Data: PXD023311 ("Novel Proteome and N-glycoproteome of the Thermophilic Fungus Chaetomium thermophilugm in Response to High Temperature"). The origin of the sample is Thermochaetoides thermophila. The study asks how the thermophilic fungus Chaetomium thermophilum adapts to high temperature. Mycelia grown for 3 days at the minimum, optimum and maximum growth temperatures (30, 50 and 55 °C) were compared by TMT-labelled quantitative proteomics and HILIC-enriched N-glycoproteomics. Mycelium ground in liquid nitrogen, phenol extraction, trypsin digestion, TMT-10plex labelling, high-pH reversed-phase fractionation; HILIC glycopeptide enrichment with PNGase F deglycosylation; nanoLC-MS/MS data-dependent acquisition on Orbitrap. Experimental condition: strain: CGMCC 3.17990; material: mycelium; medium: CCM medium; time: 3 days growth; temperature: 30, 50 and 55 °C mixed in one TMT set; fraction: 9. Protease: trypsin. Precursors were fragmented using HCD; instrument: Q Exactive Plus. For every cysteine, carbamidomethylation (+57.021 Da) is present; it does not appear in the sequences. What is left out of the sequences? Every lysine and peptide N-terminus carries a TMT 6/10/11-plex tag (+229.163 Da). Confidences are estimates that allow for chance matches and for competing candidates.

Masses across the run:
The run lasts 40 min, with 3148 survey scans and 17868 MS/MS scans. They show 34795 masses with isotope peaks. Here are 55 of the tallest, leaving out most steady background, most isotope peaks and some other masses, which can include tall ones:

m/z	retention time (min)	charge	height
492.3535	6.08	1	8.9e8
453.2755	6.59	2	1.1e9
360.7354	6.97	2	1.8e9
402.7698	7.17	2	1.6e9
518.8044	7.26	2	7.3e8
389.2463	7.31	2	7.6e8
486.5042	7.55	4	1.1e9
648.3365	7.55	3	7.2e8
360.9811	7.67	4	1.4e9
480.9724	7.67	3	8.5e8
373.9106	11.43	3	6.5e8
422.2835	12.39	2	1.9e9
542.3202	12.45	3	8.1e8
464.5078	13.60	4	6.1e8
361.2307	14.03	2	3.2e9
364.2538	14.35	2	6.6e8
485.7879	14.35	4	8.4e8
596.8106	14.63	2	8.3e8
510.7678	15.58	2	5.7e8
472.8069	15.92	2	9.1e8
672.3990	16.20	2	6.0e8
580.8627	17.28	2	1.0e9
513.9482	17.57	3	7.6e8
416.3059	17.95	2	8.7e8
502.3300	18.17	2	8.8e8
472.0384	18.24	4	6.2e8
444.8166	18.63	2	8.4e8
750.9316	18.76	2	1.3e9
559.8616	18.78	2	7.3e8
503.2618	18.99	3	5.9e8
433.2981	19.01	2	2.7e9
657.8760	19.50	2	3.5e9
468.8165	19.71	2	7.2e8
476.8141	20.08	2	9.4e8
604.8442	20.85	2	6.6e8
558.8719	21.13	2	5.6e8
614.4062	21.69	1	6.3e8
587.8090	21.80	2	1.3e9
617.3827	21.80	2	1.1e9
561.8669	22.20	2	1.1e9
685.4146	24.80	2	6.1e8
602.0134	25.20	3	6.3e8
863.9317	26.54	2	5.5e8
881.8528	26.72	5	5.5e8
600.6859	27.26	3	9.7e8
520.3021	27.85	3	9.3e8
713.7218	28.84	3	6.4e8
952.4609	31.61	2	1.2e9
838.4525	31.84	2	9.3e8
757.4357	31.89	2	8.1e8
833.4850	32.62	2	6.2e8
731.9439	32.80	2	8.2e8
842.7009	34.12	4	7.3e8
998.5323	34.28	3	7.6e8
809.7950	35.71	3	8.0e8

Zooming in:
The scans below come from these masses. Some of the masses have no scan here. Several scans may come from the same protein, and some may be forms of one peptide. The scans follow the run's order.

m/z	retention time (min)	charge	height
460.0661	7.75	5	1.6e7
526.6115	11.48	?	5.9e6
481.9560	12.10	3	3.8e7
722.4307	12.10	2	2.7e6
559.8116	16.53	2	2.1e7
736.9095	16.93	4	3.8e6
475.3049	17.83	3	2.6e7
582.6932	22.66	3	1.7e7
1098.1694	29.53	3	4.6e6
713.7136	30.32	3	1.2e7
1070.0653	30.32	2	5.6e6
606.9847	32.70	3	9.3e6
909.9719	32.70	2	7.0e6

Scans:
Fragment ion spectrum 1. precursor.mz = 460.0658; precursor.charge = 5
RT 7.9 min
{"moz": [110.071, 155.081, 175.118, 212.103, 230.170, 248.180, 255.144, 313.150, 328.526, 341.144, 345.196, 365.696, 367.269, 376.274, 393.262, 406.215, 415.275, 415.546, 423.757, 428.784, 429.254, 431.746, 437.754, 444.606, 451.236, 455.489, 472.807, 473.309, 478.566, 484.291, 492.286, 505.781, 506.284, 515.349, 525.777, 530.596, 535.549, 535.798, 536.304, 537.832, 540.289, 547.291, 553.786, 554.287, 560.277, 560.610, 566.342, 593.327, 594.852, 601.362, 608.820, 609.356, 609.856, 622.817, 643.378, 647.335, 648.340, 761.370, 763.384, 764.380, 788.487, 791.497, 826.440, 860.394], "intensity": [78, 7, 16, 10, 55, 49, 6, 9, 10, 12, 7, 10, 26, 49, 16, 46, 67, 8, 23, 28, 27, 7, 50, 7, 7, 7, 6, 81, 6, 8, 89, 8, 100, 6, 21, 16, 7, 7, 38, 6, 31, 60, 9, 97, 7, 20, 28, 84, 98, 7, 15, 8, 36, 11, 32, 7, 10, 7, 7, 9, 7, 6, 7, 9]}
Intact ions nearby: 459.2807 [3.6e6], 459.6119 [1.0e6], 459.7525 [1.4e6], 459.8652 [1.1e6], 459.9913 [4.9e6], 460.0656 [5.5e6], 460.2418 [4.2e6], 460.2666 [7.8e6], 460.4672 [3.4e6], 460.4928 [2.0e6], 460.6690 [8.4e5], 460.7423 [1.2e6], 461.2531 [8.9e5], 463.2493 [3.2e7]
Likeliest peptide: DDGKHPGGEPDKK
Confidence in the match: confident
Ions assigned: immonium H (110.071), int(PGG) (212.103), whole tag (230.170), int(PGGE) (341.144), b1 (345.196), y2++ (367.269), y1 (376.274), y8+++ (429.254), b4++ (437.754), b9+++ (451.236), y4++ (473.309), b5++ (506.284), y5++ (537.832), y6++ (566.342), y7++ (594.852), y8++ (643.378)

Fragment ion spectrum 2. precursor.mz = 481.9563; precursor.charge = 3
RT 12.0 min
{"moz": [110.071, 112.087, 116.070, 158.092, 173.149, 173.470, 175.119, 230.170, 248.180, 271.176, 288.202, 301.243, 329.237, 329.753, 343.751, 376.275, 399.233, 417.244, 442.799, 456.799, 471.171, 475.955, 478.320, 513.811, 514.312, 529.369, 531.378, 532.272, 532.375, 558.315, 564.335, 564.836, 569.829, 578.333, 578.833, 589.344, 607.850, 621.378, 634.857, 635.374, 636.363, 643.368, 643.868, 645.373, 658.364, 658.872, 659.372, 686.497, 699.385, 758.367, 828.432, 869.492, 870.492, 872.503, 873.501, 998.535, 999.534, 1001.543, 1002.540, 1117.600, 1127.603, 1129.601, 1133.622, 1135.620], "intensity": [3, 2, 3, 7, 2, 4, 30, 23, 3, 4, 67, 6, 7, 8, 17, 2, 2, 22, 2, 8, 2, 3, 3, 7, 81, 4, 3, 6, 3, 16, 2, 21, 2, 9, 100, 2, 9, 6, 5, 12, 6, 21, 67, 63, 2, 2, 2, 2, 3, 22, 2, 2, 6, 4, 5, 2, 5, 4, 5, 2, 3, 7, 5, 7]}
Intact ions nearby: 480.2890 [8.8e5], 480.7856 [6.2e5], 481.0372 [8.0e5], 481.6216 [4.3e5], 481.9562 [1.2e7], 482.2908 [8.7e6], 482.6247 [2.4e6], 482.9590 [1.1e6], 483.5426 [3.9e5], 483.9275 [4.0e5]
Likeliest peptide: VKPEDEIR
Confidence in the match: confident
Ions assigned: immonium R-NH3 (112.087), y1-NH3 (158.092), y1 (175.119), whole tag (230.170), y2-NH3 (271.176), y2 (288.202), a1 (301.243), b1 (329.237), b2++ (343.751), y3-H2O (399.233), y3 (417.244), b4++ (456.799), int(PEDE) (471.171), parent-H2O+++ (475.955), b5++ (514.312), y4 (532.272), y7++ (558.315), b6-H2O++ (569.829), b6++ (578.833), b7++ (635.374), b2 (686.497), int(KPED) (699.385), y6 (758.367)

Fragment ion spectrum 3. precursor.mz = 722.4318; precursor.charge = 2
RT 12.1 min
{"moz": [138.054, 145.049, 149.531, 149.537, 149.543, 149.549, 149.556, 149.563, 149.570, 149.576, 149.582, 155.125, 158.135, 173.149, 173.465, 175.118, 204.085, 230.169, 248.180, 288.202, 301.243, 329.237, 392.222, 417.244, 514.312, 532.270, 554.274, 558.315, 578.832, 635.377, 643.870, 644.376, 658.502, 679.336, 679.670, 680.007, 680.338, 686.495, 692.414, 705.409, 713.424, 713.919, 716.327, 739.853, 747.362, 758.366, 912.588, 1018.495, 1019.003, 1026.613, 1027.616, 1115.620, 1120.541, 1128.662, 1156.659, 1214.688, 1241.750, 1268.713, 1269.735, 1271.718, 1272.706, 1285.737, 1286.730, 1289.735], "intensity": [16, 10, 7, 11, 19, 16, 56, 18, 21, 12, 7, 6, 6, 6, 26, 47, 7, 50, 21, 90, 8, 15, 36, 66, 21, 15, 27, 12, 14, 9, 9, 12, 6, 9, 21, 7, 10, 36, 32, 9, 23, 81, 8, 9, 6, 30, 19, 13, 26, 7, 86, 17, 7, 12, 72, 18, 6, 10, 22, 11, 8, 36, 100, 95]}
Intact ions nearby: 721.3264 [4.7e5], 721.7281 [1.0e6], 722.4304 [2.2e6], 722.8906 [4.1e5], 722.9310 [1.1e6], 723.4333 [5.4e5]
Same neutral mass as scan 2, in a different charge state and at about the same time. Recurring here: scan 2's b6++, b7++, y1, y2, y3, y4, y6 and y7++.
Likeliest peptide: VKPEDEIR
Confidence in the match: confident
Ions assigned: y1 (175.118), whole tag (230.169), y2 (288.202), a1 (301.243), b1 (329.237), y3 (417.244), b5++ (514.312), y4 (532.270), y7++ (558.315), b6++ (578.832), b7++ (635.377), a2 (658.502), b2 (686.495), parent-H2O++ (713.424), parent-NH3++ (713.919), y6 (758.366), b4 (912.588), b5 (1027.616), y7 (1115.620), a6 (1128.662), b6 (1156.659), a7 (1241.750), b7 (1269.735)

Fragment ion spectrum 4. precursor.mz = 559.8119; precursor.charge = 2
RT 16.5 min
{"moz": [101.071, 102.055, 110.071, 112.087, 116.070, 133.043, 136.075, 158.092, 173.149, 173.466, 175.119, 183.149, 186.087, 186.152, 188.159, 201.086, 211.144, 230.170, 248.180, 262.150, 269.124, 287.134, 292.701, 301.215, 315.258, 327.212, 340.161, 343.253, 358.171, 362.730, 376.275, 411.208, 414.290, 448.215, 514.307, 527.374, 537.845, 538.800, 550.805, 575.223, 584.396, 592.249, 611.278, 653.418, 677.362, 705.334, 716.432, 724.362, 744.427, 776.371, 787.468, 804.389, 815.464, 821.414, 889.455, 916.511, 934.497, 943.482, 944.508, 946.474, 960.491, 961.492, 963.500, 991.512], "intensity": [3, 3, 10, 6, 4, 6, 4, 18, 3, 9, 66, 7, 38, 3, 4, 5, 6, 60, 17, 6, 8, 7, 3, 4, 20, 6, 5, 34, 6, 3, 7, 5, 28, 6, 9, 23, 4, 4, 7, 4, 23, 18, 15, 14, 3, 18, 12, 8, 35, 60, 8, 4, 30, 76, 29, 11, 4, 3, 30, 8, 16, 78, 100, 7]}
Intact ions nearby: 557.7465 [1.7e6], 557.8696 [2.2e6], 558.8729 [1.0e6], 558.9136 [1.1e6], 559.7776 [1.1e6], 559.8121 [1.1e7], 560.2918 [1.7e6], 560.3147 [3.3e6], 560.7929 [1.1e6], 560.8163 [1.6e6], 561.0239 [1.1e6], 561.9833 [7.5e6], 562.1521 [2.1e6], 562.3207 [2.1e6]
Likeliest peptide: LALGCAER
Confidence in the match: confident
Ions assigned: immonium E (102.055), immonium R-NH3 (112.087), immonium C(cam) (133.043), y1-NH3 (158.092), y1 (175.119), whole tag (230.170), y2-NH3 (287.134), a1 (315.258), b1 (343.253), y3-NH3 (358.171), b2 (414.290), b3 (527.374), parent-H2O++ (550.805), y5-NH3 (575.223), b4 (584.396), y5 (592.249), y6 (705.334), a5 (716.432), b5 (744.427), y7 (776.371), a6 (787.468), b6 (815.464), a7 (916.511), b7 (944.508)

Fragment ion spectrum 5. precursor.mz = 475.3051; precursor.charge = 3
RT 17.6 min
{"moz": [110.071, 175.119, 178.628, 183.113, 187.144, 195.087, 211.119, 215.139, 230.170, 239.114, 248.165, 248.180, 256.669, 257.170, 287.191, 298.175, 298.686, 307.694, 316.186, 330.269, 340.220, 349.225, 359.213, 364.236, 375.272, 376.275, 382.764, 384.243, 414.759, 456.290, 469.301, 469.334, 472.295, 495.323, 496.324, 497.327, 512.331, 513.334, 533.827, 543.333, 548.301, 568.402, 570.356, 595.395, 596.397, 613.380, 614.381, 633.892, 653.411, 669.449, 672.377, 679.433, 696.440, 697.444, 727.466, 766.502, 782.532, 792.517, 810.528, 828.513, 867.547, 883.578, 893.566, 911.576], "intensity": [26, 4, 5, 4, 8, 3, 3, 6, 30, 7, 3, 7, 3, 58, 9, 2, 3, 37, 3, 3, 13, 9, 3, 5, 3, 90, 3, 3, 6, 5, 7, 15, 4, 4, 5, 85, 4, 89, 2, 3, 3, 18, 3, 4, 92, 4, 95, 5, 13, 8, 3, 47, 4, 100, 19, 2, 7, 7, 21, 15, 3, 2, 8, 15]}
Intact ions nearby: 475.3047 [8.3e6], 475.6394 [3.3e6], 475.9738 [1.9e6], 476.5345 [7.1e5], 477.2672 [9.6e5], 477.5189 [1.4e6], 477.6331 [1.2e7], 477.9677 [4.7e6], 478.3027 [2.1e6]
Likeliest peptide: GPLVTITHK
Confidence in the match: confident
Ions assigned: immonium H (110.071), int(TI-CO) (187.144), int(TH-CO) (211.119), int(TI) (215.139), whole tag (230.170), int(TH) (239.114), y2++ (257.170), b1 (287.191), int(TIT-H2O) (298.175), y3-H2O++ (298.686), y3++ (307.694), int(TIT) (316.186), y4++ (364.236), y1 (376.275), b2 (384.243), y5++ (414.759), parent-H2O+++ (469.301), a3 (469.334), y2-H2O (495.323), b3 (497.327), y2 (513.334), a4 (568.402), b4 (596.397), y3 (614.381), a5 (669.449), b5-H2O (679.433), b5 (697.444), y4 (727.466), a6 (782.532), b6-H2O (792.517), b6 (810.528), y5 (828.513), a7 (883.578), b7-H2O (893.566), b7 (911.576)

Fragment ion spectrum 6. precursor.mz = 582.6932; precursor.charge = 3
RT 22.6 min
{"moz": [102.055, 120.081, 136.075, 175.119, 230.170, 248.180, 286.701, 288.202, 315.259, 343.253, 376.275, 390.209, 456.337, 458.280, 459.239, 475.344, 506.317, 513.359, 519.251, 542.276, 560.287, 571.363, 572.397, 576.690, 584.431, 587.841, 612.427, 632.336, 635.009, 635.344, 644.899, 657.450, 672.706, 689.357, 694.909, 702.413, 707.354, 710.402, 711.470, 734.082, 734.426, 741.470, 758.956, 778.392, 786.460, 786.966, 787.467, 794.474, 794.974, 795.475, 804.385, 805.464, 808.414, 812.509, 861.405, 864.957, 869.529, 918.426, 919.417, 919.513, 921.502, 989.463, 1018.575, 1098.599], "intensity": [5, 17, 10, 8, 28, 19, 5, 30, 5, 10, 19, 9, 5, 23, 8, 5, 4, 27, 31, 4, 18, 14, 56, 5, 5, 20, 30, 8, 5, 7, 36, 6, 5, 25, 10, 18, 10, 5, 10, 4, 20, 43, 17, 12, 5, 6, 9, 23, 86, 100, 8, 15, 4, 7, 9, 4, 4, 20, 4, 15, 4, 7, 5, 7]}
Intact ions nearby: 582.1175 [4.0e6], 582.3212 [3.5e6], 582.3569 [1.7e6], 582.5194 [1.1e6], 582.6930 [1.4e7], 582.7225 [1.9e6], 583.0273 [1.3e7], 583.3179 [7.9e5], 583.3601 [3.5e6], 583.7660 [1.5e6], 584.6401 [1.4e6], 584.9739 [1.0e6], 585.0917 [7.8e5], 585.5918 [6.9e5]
Likeliest peptide: LDLYANVRPVK
Confidence in the match: confident
Ions assigned: immonium Y (136.075), whole tag (230.170), y3++ (286.701), a1 (315.259), b1 (343.253), y1 (376.275), b2 (458.280), y2 (475.344), b3 (571.363), y3 (572.397), parent-H2O+++ (576.690), b8++ (587.841), y9++ (644.899), y10++ (702.413), y4-NH3 (711.470), b4 (734.426), b5 (805.464), b6 (919.513), b7 (1018.575)

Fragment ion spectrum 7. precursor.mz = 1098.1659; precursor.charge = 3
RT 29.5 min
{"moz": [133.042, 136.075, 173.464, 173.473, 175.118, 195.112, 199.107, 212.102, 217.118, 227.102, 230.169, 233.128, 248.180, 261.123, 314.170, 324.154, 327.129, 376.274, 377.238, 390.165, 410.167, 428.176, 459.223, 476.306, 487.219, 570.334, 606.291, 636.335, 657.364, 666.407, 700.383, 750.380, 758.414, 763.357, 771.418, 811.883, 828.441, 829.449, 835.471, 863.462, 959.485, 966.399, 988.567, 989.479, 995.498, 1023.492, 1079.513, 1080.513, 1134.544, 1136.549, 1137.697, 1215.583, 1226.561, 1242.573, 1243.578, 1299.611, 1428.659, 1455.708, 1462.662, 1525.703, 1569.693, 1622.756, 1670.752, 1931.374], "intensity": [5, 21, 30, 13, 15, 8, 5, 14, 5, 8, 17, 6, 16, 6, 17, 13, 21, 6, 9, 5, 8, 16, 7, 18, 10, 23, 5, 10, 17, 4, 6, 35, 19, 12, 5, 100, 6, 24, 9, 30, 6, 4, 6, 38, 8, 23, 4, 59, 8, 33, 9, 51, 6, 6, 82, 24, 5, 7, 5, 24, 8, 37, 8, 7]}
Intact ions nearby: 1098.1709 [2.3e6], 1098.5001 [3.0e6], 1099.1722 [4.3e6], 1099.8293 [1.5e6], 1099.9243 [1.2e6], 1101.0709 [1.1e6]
Likeliest peptide: FVCNLCGYPNDTPPEYFCATSPQGIR
Confidence in the match: confident
Ions assigned: immonium C(cam) (133.042), immonium Y (136.075), y1 (175.118), int(PP) (195.112), int(TP) (199.107), int(PN) (212.102), int(PE) (227.102), whole tag (230.169), int(YP-CO) (233.128), int(YP) (261.123), int(PPE) (324.154), int(PND) (327.129), b1 (377.238), int(PEY) (390.165), int(PNDT) (428.176), b2 (476.306), int(PPEY) (487.219), y5 (570.334), b3 (636.335), y6 (657.364), b4 (750.380), y7 (758.414), y13++ (763.357), y14++ (811.883), y8 (829.449), a5 (835.471), b5 (863.462), y9 (989.479), a6 (995.498), b6 (1023.492), b7 (1080.513), y10 (1136.549), a8 (1215.583), b8-NH3 (1226.561), b8 (1243.578), y11 (1299.611), y12 (1428.659), y13 (1525.703), b11 (1569.693), y14 (1622.756), b12 (1670.752)

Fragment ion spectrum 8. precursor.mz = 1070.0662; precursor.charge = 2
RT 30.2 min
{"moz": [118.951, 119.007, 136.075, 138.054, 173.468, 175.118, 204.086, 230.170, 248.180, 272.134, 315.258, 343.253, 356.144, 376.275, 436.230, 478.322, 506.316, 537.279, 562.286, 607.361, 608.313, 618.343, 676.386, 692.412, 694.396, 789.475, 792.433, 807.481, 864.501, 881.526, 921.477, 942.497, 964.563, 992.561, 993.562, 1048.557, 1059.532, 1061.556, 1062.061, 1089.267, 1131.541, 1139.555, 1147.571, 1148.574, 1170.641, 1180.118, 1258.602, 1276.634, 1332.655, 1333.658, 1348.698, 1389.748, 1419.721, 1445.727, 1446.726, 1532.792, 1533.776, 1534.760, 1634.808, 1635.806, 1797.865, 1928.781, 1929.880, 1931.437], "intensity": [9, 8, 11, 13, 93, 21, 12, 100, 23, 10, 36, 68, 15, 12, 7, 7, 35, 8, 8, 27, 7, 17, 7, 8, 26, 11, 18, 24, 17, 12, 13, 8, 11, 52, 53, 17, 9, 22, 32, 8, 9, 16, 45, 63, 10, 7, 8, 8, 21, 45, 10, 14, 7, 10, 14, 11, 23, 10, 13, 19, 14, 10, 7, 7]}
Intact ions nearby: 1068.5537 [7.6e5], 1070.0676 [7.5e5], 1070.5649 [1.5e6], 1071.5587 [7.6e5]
Likeliest peptide: IYTSLGQPEEALATFNR
Confidence in the match: confident
Ions assigned: immonium Y (136.075), y1 (175.118), whole tag (230.170), y2-NH3 (272.134), a1 (315.258), b1 (343.253), int(PEE) (356.144), y3 (436.230), a2 (478.322), b2 (506.316), y4 (537.279), b3 (607.361), y5 (608.313), b4-H2O (676.386), b4 (694.396), b5-H2O (789.475), y7 (792.433), b5 (807.481), b6 (864.501), y8 (921.477), a7 (964.563), b7 (992.561), b7 M+1 (993.562), parent-NH3++ (1061.556), parent-NH3++ M+1 (1062.061), y10 (1147.571), y10 M+1 (1148.574), y11-NH3 (1258.602), y12 (1332.655), y13 (1445.727), y13 M+1 (1446.726)

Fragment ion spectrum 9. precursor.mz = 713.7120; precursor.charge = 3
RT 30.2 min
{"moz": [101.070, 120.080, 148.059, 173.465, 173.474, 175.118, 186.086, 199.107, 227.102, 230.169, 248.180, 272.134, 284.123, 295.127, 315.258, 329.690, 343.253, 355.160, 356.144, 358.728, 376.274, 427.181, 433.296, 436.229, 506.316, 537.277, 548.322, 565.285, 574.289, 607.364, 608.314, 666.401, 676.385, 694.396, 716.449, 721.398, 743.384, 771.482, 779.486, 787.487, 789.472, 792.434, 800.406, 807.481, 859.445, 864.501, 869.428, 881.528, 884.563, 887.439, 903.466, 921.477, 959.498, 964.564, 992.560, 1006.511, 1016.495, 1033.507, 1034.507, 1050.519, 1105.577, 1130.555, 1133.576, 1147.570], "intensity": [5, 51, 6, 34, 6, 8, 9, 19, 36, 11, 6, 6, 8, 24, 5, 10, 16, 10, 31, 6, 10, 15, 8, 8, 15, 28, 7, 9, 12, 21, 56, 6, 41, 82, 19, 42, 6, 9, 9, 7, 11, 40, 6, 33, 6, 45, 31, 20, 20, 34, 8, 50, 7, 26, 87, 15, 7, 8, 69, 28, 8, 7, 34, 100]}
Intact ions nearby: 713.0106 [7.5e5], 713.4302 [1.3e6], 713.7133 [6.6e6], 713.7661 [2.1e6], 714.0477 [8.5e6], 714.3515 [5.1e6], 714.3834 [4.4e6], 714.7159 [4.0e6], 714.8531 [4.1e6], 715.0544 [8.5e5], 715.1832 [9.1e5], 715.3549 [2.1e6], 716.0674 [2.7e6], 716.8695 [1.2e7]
The same neutral mass as scan 8, in a different charge state and at about the same time. Shared peaks include that scan's b7, y1, y3, y4, y5, y7, y8 and y10.
Likeliest peptide: IYTSLGQPEEALATFNR
Confidence in the match: confident
Ions assigned: immonium Q (101.070), immonium F (120.080), y1 (175.118), int(GQ) (186.086), int(PE-CO) (199.107), int(PE) (227.102), whole tag (230.169), y2-NH3 (272.134), a1 (315.258), b1 (343.253), int(QPE) (355.160), int(PEE) (356.144), int(PEEA) (427.181), y3 (436.229), b2 (506.316), y4 (537.277), y10-H2O++ (565.285), y10++ (574.289), b3 (607.364), y5 (608.314), a4 (666.401), b4-H2O (676.385), b4 (694.396), y6 (721.398), a5 (779.486), b5-H2O (789.472), y7 (792.434), b5 (807.481), b6 (864.501), y8-H2O (903.466), y8 (921.477), a7 (964.564), b7 (992.560), y9 (1050.519), y10-NH3 (1130.555), y10 (1147.570)

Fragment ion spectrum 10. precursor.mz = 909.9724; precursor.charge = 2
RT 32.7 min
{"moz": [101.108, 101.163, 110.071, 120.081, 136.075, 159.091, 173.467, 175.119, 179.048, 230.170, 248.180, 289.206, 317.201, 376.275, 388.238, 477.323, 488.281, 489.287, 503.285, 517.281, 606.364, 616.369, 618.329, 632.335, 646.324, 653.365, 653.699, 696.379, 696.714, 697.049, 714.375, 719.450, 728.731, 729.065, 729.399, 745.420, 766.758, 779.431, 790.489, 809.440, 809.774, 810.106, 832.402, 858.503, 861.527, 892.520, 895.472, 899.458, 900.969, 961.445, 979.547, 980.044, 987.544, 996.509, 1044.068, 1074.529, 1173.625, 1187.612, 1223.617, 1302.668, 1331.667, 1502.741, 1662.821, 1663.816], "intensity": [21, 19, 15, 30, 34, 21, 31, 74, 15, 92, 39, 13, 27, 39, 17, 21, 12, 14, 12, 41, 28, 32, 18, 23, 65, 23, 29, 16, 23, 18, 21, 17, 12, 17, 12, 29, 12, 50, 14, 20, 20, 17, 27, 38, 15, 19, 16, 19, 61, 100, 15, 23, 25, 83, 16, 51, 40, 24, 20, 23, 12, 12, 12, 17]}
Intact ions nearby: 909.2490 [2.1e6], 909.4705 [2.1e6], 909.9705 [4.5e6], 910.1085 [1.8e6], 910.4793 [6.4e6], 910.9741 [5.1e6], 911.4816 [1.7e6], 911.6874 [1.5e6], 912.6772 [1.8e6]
Likeliest peptide: SAEEWEILGSLAER
Confidence in the match: confident
Ions assigned: immonium W (159.091), y1 (175.119), whole tag (230.170), a1 (289.206), b1 (317.201), b2 (388.238), y4 (488.281), a3 (489.287), b3 (517.281), a4 (618.329), y6 (632.335), b4 (646.324), y7 (745.420), b5 (832.402), y8 (858.503), parent-H2O++ (900.969), b6 (961.445), y9 (987.544), b7 (1074.529), y10 (1173.625), b8 (1187.612), y11 (1302.668), b10 (1331.667), y13 (1502.741)

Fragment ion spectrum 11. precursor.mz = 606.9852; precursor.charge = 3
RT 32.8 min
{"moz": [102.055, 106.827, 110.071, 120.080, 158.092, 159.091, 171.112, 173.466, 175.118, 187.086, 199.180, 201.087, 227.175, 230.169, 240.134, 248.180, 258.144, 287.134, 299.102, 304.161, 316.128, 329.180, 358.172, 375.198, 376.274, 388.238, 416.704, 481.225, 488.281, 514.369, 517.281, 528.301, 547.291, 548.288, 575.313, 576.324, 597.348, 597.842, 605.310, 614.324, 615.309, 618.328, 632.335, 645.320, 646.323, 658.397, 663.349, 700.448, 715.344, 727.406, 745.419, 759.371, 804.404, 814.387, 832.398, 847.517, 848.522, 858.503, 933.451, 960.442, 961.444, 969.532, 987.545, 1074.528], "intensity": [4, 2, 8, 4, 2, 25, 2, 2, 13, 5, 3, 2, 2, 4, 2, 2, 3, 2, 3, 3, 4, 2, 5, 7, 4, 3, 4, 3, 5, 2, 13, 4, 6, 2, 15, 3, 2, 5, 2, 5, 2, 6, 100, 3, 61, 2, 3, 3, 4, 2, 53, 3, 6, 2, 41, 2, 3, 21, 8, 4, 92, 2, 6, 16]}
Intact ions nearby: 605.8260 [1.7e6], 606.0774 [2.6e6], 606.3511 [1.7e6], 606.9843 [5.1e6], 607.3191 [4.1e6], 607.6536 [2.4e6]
Same neutral mass as scan 10, in a different charge state and at about the same time. Shared peaks include that scan's b6, b7, y1, y4, y6, y7, y8 and y9.
Likeliest peptide: SAEEWEILGSLAER
Confidence in the match: confident
Ions assigned: immonium E (102.055), y1-NH3 (158.092), immonium W (159.091), int(LG) (171.112), y1 (175.118), int(IL-CO) (199.180), int(AE) (201.087), int(IL) (227.175), whole tag (230.169), int(LGS-H2O) (240.134), int(LGS) (258.144), y2-NH3 (287.134), y2 (304.161), int(EW) (316.128), int(GSLA) (329.180), y3-NH3 (358.172), y3 (375.198), b2 (388.238), y4 (488.281), b3 (517.281), y5 (575.313), y6-H2O (614.324), y6-NH3 (615.309), a4 (618.328), y6 (632.335), b4 (646.323), y7-H2O (727.406), y7 (745.419), a5 (804.404), b5-H2O (814.387), b5 (832.398), y8 (858.503), a6 (933.451), b6 (961.444), y9-H2O (969.532), y9 (987.545), b7 (1074.528)
Probable co-eluting peptide: TTDPDHIQAVEHFWLLLR, 4+, precursor 605.83. Ions: y4 (514.369), b3 (547.291), y5 (700.448), b5 (759.371), y6 (847.517)

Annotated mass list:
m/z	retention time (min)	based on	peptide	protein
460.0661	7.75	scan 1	DDGKHPGGEPDKK	Putative ER to golgi transport protein (G0S2F3)
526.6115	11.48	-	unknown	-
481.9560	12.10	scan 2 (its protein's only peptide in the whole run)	VKPEDEIR	Cystathionine beta-synthase-like protein (G0SDY2) (rests on one peptide)
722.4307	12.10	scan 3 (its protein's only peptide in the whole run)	VKPEDEIR	Cystathionine beta-synthase-like protein (G0SDY2) (rests on one peptide)
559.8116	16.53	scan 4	LALGCAER	Bud site selection protein (G0S724)
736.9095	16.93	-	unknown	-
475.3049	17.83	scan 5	GPLVTITHK	homoisocitrate dehydrogenase (G0SBX6)
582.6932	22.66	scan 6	LDLYANVRPVK	homoisocitrate dehydrogenase (G0SBX6)
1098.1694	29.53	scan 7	FVCNLCGYPNDTPPEYFCATSPQGIR	Putative ER to golgi transport protein (G0S2F3)
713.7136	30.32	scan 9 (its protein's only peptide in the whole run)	IYTSLGQPEEALATFNR	J domain-containing protein (G0SHI5) (rests on one peptide)
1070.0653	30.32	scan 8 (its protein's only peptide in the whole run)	IYTSLGQPEEALATFNR	J domain-containing protein (G0SHI5) (rests on one peptide)
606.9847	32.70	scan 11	SAEEWEILGSLAER	Bud site selection protein (G0S724)
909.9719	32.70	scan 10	SAEEWEILGSLAER	Bud site selection protein (G0S724)

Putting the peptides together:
- Scans 1 and 7: 2 peptides of Putative ER to golgi transport protein (CTHT_0017030, G0S2F3, Chaetomium thermophilum). These scans cover residues 292-317 and 512-524 of its 992 residues.
- Scans 4, 10 and 11: 2 peptides of Bud site selection protein (CTHT_0035890, G0S724, Chaetomium thermophilum). These scans cover residues 299-306 and 568-581 of its 694 residues.
- Scans 5 and 6: 2 peptides of homoisocitrate dehydrogenase (CTHT_0055150, G0SBX6, Chaetomium thermophilum). These scans cover residues 100-110 and 186-194 of its 359 residues.